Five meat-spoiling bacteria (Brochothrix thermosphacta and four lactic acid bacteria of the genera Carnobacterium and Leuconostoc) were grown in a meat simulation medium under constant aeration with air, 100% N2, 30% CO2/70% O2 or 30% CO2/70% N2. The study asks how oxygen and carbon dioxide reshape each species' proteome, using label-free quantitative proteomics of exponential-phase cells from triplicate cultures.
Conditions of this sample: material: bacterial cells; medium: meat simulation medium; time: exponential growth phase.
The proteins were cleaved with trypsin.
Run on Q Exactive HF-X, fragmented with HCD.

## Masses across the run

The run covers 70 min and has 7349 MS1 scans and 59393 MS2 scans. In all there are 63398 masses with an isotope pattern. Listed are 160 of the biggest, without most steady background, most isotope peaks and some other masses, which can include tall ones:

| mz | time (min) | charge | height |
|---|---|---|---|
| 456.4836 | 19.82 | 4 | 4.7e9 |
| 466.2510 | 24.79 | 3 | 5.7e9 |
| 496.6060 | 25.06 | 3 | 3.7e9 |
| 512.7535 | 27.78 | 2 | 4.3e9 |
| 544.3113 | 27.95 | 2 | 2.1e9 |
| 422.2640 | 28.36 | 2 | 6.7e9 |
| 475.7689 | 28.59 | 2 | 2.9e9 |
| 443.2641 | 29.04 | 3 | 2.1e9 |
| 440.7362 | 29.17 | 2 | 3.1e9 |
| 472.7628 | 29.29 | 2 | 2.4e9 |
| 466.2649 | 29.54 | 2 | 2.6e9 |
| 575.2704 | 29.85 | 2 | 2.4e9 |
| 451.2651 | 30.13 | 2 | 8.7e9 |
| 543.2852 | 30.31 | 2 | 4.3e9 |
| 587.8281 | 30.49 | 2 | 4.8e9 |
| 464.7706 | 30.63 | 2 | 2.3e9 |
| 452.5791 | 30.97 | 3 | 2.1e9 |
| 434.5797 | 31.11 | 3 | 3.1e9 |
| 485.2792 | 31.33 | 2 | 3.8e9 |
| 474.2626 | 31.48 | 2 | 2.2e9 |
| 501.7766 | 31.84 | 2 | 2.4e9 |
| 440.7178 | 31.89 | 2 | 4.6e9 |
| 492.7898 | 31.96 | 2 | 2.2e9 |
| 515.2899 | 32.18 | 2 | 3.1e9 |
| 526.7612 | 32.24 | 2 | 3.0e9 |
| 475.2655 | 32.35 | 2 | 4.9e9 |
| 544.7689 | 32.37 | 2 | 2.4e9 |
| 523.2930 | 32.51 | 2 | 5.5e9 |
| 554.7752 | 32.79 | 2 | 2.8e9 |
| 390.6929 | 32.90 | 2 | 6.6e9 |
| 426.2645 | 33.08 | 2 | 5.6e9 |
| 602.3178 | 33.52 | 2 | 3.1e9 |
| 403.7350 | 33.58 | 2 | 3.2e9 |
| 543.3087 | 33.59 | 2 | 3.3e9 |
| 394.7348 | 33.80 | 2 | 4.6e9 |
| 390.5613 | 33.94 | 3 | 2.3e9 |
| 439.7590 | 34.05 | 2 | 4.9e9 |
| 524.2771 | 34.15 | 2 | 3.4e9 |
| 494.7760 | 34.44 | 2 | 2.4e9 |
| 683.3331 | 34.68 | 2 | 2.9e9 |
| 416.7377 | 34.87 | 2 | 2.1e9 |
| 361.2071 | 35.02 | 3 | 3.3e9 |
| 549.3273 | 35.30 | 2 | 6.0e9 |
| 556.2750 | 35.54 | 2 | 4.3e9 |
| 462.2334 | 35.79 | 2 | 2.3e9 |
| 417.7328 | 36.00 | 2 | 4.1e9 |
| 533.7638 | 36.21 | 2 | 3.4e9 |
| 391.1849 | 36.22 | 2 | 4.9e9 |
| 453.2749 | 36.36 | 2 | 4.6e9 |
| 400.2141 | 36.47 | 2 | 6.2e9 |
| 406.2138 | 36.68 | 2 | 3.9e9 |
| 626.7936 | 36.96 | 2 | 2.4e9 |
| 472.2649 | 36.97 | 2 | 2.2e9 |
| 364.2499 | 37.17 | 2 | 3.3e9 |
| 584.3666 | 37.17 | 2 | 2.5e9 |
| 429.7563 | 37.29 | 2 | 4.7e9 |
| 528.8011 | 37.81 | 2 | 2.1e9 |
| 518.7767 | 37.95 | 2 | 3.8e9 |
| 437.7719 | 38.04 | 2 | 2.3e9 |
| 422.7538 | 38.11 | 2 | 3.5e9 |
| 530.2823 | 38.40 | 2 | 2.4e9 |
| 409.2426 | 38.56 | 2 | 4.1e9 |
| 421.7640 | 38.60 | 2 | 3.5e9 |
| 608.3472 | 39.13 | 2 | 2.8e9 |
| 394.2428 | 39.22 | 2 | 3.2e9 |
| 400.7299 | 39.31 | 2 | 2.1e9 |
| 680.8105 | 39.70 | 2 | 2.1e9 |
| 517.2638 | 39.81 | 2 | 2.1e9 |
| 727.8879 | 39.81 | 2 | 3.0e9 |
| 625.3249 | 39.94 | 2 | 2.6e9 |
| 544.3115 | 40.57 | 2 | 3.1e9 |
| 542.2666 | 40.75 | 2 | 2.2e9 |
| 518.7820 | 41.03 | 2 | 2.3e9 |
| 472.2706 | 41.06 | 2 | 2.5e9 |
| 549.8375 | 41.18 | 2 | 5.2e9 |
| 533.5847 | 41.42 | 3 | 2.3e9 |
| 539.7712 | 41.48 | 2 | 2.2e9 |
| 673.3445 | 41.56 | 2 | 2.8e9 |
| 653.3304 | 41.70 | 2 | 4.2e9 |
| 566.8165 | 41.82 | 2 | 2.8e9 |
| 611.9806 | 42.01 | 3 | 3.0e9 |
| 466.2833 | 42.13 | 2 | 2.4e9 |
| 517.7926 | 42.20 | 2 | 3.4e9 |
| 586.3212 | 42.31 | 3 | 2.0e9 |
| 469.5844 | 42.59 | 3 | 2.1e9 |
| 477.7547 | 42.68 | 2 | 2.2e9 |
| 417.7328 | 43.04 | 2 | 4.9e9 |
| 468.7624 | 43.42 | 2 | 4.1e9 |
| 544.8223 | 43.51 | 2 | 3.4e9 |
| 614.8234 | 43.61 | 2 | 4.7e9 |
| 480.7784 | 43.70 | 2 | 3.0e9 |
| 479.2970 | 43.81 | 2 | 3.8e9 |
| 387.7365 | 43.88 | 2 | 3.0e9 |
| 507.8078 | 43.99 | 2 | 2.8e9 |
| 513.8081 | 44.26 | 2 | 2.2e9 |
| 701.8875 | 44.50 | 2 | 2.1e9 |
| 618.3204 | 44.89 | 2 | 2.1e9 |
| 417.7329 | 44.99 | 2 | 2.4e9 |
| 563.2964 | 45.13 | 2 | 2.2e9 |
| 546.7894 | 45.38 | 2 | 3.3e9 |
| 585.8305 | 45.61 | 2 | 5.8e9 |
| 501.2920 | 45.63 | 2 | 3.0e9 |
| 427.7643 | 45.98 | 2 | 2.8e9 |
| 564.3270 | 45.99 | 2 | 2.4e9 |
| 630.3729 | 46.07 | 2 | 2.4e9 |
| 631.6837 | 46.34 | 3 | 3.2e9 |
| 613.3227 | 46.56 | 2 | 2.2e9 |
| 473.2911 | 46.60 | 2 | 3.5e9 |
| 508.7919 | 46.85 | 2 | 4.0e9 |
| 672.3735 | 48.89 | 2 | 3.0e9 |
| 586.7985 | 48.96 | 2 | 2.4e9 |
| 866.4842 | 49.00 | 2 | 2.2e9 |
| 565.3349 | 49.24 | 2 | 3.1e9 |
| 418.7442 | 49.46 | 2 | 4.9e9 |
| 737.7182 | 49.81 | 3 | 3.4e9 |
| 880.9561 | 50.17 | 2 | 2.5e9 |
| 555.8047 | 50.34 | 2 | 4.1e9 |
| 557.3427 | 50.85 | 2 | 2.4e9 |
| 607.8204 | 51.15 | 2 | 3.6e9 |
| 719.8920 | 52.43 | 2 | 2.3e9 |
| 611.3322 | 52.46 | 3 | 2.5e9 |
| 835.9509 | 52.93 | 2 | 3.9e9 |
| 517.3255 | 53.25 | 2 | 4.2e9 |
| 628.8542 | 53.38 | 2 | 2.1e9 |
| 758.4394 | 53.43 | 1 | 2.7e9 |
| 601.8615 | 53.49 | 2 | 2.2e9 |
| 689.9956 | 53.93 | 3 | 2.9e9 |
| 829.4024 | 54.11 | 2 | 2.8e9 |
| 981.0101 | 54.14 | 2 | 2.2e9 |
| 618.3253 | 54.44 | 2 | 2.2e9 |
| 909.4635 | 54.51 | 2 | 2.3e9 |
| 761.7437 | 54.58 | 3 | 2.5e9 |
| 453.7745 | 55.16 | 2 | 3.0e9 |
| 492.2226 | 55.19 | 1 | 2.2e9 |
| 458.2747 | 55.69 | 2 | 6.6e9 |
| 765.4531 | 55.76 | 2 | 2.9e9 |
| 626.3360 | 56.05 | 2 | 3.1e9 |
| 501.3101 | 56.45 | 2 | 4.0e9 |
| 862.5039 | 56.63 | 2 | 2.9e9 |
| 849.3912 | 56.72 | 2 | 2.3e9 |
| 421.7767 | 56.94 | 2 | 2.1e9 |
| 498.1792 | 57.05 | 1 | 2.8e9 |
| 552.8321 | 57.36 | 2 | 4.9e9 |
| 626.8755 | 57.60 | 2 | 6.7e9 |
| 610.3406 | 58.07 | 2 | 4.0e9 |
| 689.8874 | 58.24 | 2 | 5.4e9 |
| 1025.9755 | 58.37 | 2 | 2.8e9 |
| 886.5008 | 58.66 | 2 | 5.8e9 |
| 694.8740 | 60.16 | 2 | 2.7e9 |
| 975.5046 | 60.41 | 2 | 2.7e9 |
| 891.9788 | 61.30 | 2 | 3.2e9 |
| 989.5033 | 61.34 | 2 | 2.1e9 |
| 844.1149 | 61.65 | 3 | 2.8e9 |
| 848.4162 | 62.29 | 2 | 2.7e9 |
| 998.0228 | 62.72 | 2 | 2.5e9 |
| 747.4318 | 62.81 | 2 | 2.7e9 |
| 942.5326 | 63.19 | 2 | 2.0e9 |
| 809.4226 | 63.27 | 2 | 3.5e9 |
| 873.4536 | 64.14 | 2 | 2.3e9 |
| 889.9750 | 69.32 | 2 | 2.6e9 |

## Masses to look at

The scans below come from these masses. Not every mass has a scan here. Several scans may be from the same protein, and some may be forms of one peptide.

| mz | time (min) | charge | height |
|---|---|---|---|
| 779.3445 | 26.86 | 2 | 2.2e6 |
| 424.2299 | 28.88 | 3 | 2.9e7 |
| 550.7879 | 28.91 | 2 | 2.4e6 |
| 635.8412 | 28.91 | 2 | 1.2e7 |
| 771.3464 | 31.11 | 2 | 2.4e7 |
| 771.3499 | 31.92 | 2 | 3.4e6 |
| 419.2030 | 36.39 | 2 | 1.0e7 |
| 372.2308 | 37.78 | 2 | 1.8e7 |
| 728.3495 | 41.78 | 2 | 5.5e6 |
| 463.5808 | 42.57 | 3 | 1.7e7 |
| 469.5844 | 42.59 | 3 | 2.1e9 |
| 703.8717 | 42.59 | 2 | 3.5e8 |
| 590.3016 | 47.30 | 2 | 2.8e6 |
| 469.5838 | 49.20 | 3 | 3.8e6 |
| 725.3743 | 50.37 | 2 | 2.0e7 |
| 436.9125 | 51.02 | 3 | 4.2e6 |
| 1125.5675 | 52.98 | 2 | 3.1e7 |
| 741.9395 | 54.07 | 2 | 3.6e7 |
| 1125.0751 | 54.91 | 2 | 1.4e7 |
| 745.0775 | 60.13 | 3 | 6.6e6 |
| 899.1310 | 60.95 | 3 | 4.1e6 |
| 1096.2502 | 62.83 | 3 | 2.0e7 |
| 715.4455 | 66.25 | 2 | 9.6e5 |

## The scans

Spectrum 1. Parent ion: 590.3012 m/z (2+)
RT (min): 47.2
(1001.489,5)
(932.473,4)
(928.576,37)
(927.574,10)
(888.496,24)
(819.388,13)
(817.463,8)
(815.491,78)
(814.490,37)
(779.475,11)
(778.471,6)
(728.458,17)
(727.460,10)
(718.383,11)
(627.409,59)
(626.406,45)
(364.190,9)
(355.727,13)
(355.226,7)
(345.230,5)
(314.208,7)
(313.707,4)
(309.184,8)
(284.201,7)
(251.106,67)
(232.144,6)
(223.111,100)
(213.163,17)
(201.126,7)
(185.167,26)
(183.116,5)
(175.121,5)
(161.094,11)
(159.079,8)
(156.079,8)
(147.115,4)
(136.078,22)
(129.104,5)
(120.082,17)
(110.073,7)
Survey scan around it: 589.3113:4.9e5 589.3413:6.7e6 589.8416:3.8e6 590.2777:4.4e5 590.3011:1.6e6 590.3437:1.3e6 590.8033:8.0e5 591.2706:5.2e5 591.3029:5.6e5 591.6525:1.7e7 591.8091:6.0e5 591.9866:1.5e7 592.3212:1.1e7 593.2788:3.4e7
Peaks accounted for: [(161.094, "y2"), (819.388, "b7"), (932.473, "b8"), (1001.489, "b9-H2O"), (110.073, "imm(H)"), (120.082, "imm(F)"), (136.078, "imm(Y)")]
Sequence: GIHSFYNLSAA
ID confidence: 60%

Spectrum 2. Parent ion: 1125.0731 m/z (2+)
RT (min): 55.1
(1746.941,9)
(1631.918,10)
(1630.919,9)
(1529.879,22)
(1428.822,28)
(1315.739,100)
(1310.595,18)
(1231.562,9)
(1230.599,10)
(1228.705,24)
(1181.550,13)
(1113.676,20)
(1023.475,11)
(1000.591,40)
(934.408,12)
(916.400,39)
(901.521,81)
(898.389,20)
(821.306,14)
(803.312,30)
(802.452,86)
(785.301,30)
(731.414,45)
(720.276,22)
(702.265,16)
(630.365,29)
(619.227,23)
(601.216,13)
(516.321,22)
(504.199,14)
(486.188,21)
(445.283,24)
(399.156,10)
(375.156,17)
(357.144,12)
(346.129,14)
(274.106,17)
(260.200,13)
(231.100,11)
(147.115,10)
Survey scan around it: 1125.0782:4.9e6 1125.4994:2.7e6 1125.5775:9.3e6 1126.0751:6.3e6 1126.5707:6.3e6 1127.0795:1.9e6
Peaks accounted for: [(147.115, "y1"), (260.200, "y2"), (445.283, "y4"), (516.321, "y5"), (630.365, "y6"), (731.414, "y7"), (802.452, "y8"), (901.521, "y9"), (1000.591, "y10"), (1113.676, "y11"), (1228.705, "y12"), (1315.739, "y13"), (1428.822, "y14"), (1529.879, "y15"), (1630.919, "y16"), (274.106, "b3"), (375.156, "b4"), (504.199, "b5"), (619.227, "b6"), (720.276, "b7"), (934.408, "b9"), (357.144, "b4-H2O"), (486.188, "b5-H2O"), (601.216, "b6-H2O"), (702.265, "b7-H2O"), (803.312, "b8-H2O"), (916.400, "b9-H2O"), (231.100, "internal ET"), (346.129, "internal TED"), (1631.918, "y16+i")]
Sequence: SGETEDTTISDLVVATNAGQIK
ID confidence: 99%

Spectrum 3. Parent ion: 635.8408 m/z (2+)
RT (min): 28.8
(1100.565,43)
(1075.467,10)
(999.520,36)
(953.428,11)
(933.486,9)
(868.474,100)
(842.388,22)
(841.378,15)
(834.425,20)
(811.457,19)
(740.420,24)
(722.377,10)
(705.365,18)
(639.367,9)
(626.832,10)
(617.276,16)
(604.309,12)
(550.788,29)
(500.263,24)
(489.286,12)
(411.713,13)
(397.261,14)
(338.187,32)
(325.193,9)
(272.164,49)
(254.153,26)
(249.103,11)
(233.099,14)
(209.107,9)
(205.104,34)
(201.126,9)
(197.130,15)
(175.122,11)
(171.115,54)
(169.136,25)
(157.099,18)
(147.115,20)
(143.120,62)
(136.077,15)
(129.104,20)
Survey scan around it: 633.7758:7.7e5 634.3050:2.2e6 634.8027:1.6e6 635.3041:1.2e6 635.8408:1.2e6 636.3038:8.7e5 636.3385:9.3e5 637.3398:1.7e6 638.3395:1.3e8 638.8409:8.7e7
Peaks accounted for: [(147.115, "y1"), (397.261, "y3"), (639.367, "y5"), (740.420, "y6"), (811.457, "y7"), (868.474, "y8"), (999.520, "y9"), (500.263, "y9^2"), (1100.565, "y10"), (550.788, "y10^2"), (171.115, "b2"), (272.164, "b3"), (129.104, "y1-H2O"), (254.153, "b3-H2O"), (143.120, "a2"), (626.832, "precursor-H2O^2"), (201.126, "internal VT"), (205.104, "internal TM-CO"), (233.099, "internal TM")]
Sequence: AVTMGATNQHLK
ID confidence: 99%

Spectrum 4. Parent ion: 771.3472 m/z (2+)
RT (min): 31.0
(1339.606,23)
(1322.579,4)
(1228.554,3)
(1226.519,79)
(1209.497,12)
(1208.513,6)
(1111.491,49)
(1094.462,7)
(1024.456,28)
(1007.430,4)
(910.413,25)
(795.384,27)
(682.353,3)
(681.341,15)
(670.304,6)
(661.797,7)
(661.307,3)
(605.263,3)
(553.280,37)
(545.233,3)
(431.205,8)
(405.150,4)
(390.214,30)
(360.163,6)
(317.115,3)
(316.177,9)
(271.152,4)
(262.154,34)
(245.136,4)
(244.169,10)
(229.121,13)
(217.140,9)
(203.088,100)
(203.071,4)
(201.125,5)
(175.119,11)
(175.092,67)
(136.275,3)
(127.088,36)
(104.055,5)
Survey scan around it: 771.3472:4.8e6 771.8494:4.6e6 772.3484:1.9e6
Peaks accounted for: [(175.119, "y1"), (262.154, "y2"), (390.214, "y3"), (553.280, "y4"), (681.341, "y5"), (795.384, "y6"), (910.413, "y7"), (1024.456, "y8"), (1111.491, "y9"), (1226.519, "y10"), (1339.606, "y11"), (670.304, "y11^2"), (203.088, "b2"), (316.177, "b3"), (431.205, "b4"), (1007.430, "y8-NH3"), (1094.462, "y9-NH3"), (1208.513, "y10-H2O"), (1209.497, "y10-NH3"), (1322.579, "y11-NH3"), (661.307, "y11-H2O^2"), (661.797, "y11-NH3^2"), (175.092, "a2"), (201.125, "internal ID-CO"), (203.071, "internal DS"), (217.140, "internal MI-CO"), (229.121, "internal ID"), (245.136, "internal MI"), (317.115, "internal DSN"), (360.163, "internal MID"), (104.055, "imm(M)")]
Sequence: AMIDSNDNQYQSR
ID confidence: 99%

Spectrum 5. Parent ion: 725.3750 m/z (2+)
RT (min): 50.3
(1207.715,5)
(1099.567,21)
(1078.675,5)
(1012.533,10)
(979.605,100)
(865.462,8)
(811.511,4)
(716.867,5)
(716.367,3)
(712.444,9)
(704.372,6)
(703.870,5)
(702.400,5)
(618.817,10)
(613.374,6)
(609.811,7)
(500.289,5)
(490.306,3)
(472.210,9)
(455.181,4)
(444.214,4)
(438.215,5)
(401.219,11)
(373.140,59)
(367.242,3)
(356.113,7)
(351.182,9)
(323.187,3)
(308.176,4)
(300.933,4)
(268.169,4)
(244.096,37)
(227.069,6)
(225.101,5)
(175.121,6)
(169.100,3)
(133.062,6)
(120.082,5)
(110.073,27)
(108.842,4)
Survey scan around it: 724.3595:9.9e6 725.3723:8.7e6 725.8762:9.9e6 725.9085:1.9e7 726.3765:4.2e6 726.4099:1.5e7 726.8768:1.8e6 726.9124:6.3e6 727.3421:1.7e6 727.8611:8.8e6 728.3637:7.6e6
Peaks accounted for: [(175.121, "y1"), (702.400, "y7"), (865.462, "y8"), (1012.533, "y9"), (1099.567, "y10"), (618.817, "y11^2"), (351.182, "b3"), (438.215, "b4"), (609.811, "y11-H2O^2"), (323.187, "a3"), (716.367, "precursor-H2O^2"), (716.867, "precursor-NH3^2"), (110.073, "imm(H)"), (120.082, "imm(F)")]
Sequence: (carb)-GIHSFYNLSAAAR
ID confidence: 40%

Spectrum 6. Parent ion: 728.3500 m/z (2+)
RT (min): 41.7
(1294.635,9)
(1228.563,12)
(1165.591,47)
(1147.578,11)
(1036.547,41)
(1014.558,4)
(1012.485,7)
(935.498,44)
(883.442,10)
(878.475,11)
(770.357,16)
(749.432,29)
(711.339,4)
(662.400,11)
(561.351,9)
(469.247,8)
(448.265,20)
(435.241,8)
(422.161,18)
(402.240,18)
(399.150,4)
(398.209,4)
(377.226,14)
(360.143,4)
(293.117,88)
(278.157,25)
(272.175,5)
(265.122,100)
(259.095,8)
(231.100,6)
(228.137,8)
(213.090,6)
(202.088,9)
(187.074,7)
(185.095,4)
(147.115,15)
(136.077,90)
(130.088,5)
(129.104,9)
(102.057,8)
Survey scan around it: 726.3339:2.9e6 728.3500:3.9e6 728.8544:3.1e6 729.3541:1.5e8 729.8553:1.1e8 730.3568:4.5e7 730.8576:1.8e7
Peaks accounted for: [(272.175, "y2"), (435.241, "y3"), (770.357, "y6"), (883.442, "y7"), (1012.485, "y8"), (1228.563, "y10"), (228.137, "b2"), (102.057, "imm(E)"), (136.077, "imm(Y)")]
Sequence: INSEELGYDYPR
ID confidence: 99%

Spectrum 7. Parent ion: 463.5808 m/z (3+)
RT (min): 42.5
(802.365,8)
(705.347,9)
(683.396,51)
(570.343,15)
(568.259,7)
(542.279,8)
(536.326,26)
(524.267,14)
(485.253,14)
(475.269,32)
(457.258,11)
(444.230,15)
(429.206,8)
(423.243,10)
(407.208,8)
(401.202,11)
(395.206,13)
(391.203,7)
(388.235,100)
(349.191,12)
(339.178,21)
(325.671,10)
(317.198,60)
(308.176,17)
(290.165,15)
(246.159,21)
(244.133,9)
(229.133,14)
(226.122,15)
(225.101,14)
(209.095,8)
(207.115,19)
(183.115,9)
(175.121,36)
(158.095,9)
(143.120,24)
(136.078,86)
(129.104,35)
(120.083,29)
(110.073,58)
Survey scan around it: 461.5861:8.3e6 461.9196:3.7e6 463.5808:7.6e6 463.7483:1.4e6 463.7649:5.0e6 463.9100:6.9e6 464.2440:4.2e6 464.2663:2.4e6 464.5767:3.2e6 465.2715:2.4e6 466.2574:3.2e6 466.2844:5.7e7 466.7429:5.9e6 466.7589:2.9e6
Peaks accounted for: [(175.121, "y1"), (246.159, "y2"), (317.198, "y3"), (388.235, "y4"), (457.258, "y5"), (229.133, "y5^2"), (570.343, "y6"), (308.176, "b3"), (395.206, "b4"), (542.279, "b5"), (705.347, "b6"), (158.095, "y1-NH3"), (290.165, "b3-H2O"), (524.267, "b5-H2O"), (802.365, "b7-NH3"), (143.120, "a2"), (183.115, "internal LS(-h2o)"), (225.101, "internal HS"), (391.203, "internal YNL"), (110.073, "imm(H)"), (120.083, "imm(F)"), (136.078, "imm(Y)")]
Sequence: GIHSFYNLS(-h2o)AAAR
ID confidence: 55%

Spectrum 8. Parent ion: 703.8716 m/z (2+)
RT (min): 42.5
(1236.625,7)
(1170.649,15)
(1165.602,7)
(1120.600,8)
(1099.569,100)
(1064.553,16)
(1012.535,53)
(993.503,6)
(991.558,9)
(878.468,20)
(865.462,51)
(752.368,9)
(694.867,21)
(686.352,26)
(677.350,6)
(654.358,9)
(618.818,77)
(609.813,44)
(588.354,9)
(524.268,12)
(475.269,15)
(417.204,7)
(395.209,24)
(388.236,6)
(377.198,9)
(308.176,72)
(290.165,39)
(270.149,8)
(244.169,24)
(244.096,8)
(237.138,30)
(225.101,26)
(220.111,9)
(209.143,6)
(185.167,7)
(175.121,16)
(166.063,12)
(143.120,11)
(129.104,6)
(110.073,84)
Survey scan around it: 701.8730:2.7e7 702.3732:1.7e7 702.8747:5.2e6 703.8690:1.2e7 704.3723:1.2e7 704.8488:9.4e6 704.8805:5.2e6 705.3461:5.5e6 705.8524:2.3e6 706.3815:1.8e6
Peaks accounted for: [(175.121, "y1"), (388.236, "y4"), (475.269, "y5"), (588.354, "y6"), (865.462, "y8"), (1012.535, "y9"), (1099.569, "y10"), (1236.625, "y11"), (618.818, "y11^2"), (308.176, "b3"), (395.209, "b4"), (609.813, "y11-H2O^2"), (290.165, "b3-H2O"), (377.198, "b4-H2O"), (524.268, "b5-H2O"), (143.120, "a2"), (694.867, "precursor-H2O^2"), (225.101, "internal HS"), (110.073, "imm(H)")]
Sequence: GIHSFYNLSAAAR
ID confidence: 99%
Likely also present: TSVEISETTTLAR (2+, m/z 704.38): b4 417.204, y8 878.468, y9 991.558, y10 1120.600

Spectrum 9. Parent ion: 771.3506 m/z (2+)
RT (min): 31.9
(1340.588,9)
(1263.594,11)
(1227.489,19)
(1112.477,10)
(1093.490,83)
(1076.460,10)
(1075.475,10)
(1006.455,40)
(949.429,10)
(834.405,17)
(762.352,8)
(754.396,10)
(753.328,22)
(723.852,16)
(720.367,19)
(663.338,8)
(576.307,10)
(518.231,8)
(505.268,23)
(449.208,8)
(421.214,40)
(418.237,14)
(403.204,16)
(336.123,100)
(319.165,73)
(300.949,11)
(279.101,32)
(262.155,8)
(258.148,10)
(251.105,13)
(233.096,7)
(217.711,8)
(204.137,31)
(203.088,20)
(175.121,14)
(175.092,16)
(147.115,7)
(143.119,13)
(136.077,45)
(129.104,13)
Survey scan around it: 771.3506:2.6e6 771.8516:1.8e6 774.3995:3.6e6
The same precursor as scan 4. The peaks in common include scan 4's b2, y1 and y2.
Peaks accounted for: [(175.121, "y1"), (262.155, "y2"), (203.088, "b2"), (518.231, "b5"), (175.092, "a2"), (136.077, "imm(Y)")]
Sequence: AMIDSNDNQYQSR
ID confidence: 90%

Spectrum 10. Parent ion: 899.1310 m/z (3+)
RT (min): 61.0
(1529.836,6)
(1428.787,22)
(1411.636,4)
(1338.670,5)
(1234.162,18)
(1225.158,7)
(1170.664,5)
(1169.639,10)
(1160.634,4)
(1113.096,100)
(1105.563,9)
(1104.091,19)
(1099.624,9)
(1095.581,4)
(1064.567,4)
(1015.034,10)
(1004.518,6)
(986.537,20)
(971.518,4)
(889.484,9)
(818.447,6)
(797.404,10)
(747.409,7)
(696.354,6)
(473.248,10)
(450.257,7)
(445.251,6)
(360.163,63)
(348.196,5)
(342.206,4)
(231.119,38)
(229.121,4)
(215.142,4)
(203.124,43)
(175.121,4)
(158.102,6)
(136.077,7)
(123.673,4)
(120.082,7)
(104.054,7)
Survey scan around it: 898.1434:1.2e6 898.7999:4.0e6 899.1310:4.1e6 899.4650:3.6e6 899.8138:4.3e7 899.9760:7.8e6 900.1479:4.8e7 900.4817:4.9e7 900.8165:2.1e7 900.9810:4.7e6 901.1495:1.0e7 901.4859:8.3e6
Peaks accounted for: [(175.121, "y1"), (450.257, "y8^2"), (986.537, "y9"), (1099.624, "y10"), (1170.664, "y11"), (1411.636, "b14"), (120.082, "imm(F)"), (136.077, "imm(Y)")]
Sequence: SFYDTFGGHASALGLAISPENLSALR with an M+1 precursor
ID confidence: 60%

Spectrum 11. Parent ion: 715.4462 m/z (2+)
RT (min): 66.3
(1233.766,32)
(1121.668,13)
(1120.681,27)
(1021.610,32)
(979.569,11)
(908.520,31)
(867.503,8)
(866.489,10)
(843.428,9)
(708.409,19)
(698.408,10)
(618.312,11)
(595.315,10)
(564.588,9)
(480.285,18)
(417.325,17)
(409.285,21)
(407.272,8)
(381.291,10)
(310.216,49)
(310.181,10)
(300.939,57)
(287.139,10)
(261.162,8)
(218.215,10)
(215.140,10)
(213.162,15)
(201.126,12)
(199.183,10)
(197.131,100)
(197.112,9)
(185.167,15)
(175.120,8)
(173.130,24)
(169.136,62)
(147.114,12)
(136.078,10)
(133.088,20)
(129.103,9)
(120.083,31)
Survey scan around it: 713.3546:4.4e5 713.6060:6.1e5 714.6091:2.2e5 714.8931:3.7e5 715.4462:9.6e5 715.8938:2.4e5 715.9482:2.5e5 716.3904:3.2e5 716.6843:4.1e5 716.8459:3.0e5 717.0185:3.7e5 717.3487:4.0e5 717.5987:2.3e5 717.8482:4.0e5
Peaks accounted for: [(147.114, "y1"), (310.181, "y2"), (480.285, "y4"), (595.315, "y5"), (708.409, "y6"), (908.520, "y8"), (1021.610, "y9"), (1120.681, "y10"), (1233.766, "y11"), (197.131, "b2"), (310.216, "b3"), (409.285, "b4"), (129.103, "y1-H2O"), (169.136, "a2"), (381.291, "a4"), (173.130, "internal LS-CO"), (185.167, "internal VI-CO"), (201.126, "internal LS"), (213.162, "internal VI"), (136.078, "imm(Y)")]
Sequence: PVIVLSLIDGIYK
ID confidence: 99%

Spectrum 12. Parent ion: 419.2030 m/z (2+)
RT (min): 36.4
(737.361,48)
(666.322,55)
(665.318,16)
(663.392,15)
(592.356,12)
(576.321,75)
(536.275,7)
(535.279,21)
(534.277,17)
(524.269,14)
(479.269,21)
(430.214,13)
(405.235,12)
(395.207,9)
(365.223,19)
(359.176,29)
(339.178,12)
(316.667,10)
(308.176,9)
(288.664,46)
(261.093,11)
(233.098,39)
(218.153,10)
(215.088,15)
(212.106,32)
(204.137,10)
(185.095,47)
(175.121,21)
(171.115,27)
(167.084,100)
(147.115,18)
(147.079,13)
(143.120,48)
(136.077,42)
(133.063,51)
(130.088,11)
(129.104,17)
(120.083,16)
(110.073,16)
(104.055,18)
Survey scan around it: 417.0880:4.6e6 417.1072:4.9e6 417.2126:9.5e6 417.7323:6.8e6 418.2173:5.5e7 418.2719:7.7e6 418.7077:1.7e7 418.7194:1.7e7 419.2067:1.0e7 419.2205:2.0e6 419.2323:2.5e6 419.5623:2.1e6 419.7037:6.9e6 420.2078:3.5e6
Peaks accounted for: [(133.063, "y1"), (171.115, "b2"), (308.176, "b3"), (395.207, "b4"), (524.269, "b5-H2O"), (143.120, "a2"), (110.073, "imm(H)"), (120.083, "imm(F)"), (136.077, "imm(Y)")]
Sequence: GIHSFYN
ID confidence: 35%

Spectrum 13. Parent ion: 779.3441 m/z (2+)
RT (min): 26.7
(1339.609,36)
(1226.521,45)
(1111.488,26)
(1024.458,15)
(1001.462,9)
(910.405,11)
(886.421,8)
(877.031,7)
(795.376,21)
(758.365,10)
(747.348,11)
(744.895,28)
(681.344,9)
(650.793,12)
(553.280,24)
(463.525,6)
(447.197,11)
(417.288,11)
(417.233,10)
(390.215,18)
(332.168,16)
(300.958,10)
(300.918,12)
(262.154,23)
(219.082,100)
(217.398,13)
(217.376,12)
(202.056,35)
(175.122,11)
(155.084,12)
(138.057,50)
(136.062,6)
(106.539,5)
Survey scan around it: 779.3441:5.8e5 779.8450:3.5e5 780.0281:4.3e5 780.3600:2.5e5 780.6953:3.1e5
Relative to scan 9, this peptide measures about 15.99 Da heavier. The peaks in common include scan 9's y1 and y2. Shifted by that mass: that scan's b2 to 219.082.
Peaks accounted for: [(175.122, "y1"), (262.154, "y2"), (390.215, "y3"), (553.280, "y4"), (681.344, "y5"), (910.405, "y7"), (1024.458, "y8"), (1111.488, "y9"), (1226.521, "y10"), (1339.609, "y11"), (219.082, "b2"), (332.168, "b3"), (447.197, "b4"), (155.084, "b2-CH4SO"), (747.348, "precursor-CH4SO^2")]
Sequence: AM(ox)IDSNDNQYQSR
ID confidence: 99%

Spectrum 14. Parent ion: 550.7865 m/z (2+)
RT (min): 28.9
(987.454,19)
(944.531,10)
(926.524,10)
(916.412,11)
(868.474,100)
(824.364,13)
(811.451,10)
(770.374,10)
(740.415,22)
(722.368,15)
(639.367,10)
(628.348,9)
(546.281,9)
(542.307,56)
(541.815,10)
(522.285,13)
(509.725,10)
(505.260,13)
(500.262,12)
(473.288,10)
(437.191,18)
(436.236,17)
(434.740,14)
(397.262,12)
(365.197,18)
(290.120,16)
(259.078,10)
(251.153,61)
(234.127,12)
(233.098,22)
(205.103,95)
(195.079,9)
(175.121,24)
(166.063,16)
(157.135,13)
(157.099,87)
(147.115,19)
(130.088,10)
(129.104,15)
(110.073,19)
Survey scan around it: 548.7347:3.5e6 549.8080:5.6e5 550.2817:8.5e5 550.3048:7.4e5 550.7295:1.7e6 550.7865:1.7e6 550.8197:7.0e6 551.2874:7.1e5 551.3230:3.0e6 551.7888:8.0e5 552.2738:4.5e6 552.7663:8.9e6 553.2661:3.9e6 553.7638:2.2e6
Against scan 3, the neutral mass is about 170.11 Da lighter. The two peak together, so the shorter may have broken off the longer in the ion source. Shared peaks include that scan's y1, y3, y5, y6, y7, y8 and y9^2.
Peaks accounted for: [(147.115, "y1"), (397.262, "y3"), (639.367, "y5"), (740.415, "y6"), (811.451, "y7"), (868.474, "y8"), (434.740, "y8^2"), (500.262, "y9^2"), (233.098, "b2"), (290.120, "b3"), (129.104, "y1-H2O"), (130.088, "y1-NH3"), (205.103, "a2"), (251.153, "internal HL"), (110.073, "imm(H)")]
Sequence: TMGATNQHLK
ID confidence: 99%

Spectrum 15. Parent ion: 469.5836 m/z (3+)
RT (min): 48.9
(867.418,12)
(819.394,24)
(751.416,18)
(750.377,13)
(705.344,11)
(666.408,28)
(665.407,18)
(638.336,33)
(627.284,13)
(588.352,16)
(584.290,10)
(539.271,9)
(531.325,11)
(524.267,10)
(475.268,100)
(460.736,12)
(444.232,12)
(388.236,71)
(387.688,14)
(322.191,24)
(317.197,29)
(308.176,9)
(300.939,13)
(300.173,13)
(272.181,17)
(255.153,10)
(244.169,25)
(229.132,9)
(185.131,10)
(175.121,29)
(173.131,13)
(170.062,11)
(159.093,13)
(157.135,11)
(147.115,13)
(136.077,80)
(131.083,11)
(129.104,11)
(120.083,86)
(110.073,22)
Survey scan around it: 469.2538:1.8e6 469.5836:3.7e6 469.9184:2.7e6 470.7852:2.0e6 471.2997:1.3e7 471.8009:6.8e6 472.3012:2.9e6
Same neutral mass as scan 8, in a different charge state, but 6 min later. Shared peaks include scan 8's b3, y1, y4, y5 and y6.
Peaks accounted for: [(175.121, "y1"), (317.197, "y3"), (388.236, "y4"), (475.268, "y5"), (588.352, "y6"), (308.176, "b3"), (705.344, "b6"), (819.394, "b7"), (229.132, "y2-NH3"), (300.173, "y3-NH3"), (524.267, "b5-H2O"), (110.073, "imm(H)"), (120.083, "imm(F)"), (136.077, "imm(Y)")]
Sequence: GIHSFYNLSAAAR
ID confidence: 99%

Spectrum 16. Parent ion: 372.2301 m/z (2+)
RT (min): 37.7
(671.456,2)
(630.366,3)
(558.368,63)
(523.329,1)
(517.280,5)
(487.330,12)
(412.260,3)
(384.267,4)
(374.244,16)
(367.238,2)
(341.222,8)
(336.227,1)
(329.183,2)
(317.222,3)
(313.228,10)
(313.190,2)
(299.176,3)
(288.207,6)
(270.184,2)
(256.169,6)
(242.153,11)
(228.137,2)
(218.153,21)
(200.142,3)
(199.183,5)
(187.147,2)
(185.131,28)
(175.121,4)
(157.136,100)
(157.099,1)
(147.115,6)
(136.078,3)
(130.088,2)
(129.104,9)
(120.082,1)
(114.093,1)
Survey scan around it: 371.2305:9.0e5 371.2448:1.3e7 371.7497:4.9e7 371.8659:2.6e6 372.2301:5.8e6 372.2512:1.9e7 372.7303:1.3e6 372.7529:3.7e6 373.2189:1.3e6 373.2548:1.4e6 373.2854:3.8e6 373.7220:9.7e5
Peaks accounted for: nothing assigned
Sequence: not identified

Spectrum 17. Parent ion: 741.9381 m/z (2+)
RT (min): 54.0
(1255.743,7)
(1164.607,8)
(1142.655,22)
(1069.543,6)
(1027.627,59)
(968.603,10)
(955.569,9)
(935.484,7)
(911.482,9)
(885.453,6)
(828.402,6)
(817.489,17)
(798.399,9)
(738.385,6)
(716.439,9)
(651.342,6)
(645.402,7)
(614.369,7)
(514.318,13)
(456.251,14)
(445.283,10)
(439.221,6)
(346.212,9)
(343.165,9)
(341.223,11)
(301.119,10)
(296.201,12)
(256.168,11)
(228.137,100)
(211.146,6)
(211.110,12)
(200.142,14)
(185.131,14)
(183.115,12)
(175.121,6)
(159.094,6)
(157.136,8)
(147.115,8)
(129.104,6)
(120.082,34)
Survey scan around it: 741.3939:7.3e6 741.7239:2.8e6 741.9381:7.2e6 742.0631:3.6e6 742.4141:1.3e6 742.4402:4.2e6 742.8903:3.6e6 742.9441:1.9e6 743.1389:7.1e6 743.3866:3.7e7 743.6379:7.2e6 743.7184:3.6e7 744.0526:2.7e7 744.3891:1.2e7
Peaks accounted for: [(147.115, "y1"), (346.212, "y3"), (445.283, "y4"), (645.402, "y6"), (716.439, "y7"), (817.489, "y8"), (1027.627, "y10"), (514.318, "y10^2"), (1142.655, "y11"), (1255.743, "y12"), (228.137, "b2"), (341.223, "b3"), (456.251, "b4"), (129.104, "y1-H2O"), (211.110, "b2-NH3"), (439.221, "b4-NH3"), (200.142, "a2"), (211.146, "internal PL"), (343.165, "internal NID")]
Sequence: LNIDPLTATVVAQK
ID confidence: 99%

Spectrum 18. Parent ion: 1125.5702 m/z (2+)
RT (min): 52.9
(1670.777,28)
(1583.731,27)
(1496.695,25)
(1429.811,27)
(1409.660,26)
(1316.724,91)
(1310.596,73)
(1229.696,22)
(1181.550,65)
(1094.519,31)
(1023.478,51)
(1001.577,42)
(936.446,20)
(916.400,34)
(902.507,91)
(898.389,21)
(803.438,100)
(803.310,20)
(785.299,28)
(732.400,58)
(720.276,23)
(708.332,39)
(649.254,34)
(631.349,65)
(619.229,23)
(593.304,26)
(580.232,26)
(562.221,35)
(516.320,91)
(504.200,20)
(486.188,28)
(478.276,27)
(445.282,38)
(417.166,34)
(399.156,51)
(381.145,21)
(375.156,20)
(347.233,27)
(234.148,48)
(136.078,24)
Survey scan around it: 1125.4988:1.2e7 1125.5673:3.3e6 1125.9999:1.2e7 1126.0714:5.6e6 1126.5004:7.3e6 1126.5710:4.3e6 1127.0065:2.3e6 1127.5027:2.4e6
Compared with scan 2, the neutral mass is about 0.99 Da heavier. The peaks in common include that scan's b4, b5, b6, b7, y4 and y5. Moved by the same mass: scan 2's y6 to 631.349, y7 to 732.400, y8 to 803.438, y9 to 902.507, y10 to 1001.577.
Peaks accounted for: [(445.282, "y4"), (516.320, "y5"), (631.349, "y6"), (732.400, "y7"), (803.438, "y8"), (902.507, "y9"), (1001.577, "y10"), (1229.696, "y12"), (1316.724, "y13"), (1429.811, "y14"), (375.156, "b4"), (504.200, "b5"), (619.229, "b6"), (720.276, "b7"), (486.188, "b5-H2O"), (803.310, "b8-H2O"), (916.400, "b9-H2O"), (417.166, "internal GETE")]
Sequence: SGETEDTTISDLVVATN(deam)AGQIK
ID confidence: 99%

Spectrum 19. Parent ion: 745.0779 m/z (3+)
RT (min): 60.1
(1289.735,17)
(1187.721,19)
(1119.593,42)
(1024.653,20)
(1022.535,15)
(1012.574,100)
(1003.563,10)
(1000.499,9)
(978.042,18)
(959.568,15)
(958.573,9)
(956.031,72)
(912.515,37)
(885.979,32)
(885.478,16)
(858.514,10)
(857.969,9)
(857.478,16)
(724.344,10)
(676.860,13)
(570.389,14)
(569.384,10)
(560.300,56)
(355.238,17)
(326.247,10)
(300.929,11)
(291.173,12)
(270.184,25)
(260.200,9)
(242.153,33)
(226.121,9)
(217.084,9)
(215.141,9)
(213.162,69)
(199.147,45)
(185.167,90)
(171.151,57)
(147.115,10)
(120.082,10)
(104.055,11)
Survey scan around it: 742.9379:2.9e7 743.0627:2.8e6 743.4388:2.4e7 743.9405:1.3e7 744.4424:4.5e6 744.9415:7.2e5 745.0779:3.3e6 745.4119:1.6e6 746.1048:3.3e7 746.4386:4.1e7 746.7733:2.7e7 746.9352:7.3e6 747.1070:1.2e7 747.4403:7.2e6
Peaks accounted for: [(147.115, "y1"), (1022.535, "y9"), (1119.593, "y10"), (560.300, "y10^2"), (242.153, "b2"), (355.238, "b3"), (104.055, "imm(M)")]
Sequence: LQLLLTDVSMPPIVENDAHK
ID confidence: 90%

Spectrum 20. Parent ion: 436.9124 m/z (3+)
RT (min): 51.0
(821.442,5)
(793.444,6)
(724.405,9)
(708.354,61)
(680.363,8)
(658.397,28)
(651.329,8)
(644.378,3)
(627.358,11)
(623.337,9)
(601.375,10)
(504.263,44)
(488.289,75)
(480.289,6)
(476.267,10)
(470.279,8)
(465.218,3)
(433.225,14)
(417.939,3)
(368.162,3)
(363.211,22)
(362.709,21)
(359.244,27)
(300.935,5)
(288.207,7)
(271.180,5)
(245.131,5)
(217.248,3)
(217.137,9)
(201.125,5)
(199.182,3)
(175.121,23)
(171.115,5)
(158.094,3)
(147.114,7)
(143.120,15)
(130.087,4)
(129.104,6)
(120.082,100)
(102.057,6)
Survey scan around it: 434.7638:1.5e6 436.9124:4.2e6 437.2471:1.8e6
Peaks accounted for: [(175.121, "y1"), (288.207, "y2"), (359.244, "y3"), (488.289, "y4"), (601.375, "y5"), (658.397, "y6"), (433.225, "b3"), (504.263, "b4"), (651.329, "b5"), (708.354, "b6"), (821.442, "b7"), (158.094, "y1-NH3"), (271.180, "y2-NH3"), (470.279, "y4-H2O"), (476.267, "a4"), (623.337, "a5"), (680.363, "a6"), (793.444, "a7"), (143.120, "internal GI-CO"), (171.115, "internal GI"), (102.057, "imm(E)"), (120.082, "imm(F)")]
Sequence: RFEAFGIEALR
ID confidence: 99%

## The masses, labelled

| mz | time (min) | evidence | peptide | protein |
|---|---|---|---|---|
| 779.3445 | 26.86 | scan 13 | AM(ox)IDSNDNQYQSR | YkuJ family protein (A0A9Q3SZ12) |
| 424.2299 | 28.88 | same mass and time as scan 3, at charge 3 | AVTMGATNQHLK | recJ |
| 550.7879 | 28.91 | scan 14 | TMGATNQHLK | recJ |
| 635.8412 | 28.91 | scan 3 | AVTMGATNQHLK | recJ |
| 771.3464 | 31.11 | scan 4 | AMIDSNDNQYQSR | YkuJ family protein (A0A9Q3SZ12) |
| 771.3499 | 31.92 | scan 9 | AMIDSNDNQYQSR | YkuJ family protein (A0A9Q3SZ12) |
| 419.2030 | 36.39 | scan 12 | GIHSFYN (only a guess) | eno, if the peptide is right |
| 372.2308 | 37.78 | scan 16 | unknown | - |
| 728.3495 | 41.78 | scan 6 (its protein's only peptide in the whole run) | INSEELGYDYPR | Acetyltransferase, GNAT family (A0ABP2B1S6) (rests on one peptide) |
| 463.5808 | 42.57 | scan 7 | GIHSFYNLS(-h2o)AAAR (uncertain) | eno, if the peptide is right |
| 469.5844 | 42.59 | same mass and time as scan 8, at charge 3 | GIHSFYNLSAAAR | eno |
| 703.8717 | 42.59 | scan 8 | GIHSFYNLSAAAR | eno |
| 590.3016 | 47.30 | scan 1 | GIHSFYNLSAA (uncertain) | eno, if the peptide is right |
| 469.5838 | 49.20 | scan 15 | GIHSFYNLSAAAR | eno |
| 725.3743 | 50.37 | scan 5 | (carb)-GIHSFYNLSAAAR (only a guess) | eno, if the peptide is right |
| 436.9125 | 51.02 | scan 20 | RFEAFGIEALR | YkuJ family protein (A0A9Q3SZ12) |
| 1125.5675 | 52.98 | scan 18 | SGETEDTTISDLVVATN(deam)AGQIK | eno |
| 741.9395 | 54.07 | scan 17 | LNIDPLTATVVAQK | recJ |
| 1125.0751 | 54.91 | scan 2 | SGETEDTTISDLVVATNAGQIK | eno |
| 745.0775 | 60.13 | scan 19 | LQLLLTDVSMPPIVENDAHK | recJ |
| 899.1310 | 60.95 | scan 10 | SFYDTFGGHASALGLAISPENLSALR with an M+1 precursor (uncertain) | recJ, if the peptide is right |
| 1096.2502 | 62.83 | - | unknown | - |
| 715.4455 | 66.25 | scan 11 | PVIVLSLIDGIYK | recJ |

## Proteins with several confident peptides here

- Scans 2, 8, 15 and 18: 2 peptides of Enolase (eno, A0AB35G0D6). These scans cover residues 371-392 and 423-435 of its 441 residues. Scans 1, 5, 7 and 12 may belong here too.
- Scans 3, 11, 14, 17 and 19: 5 peptides of Single-stranded-DNA-specific exonuclease RecJ (recJ, A0A9Q3SUI3). These scans cover residues 24-37, 382-394, 499-510 and 554-573 of its 654 residues. Scan 10 may belong here too.
- Scans 4, 9, 13 and 20: 2 peptides of YkuJ family protein (C122C_0977, A0A9Q3SZ12). These scans cover residues 20-43 of its 87 residues.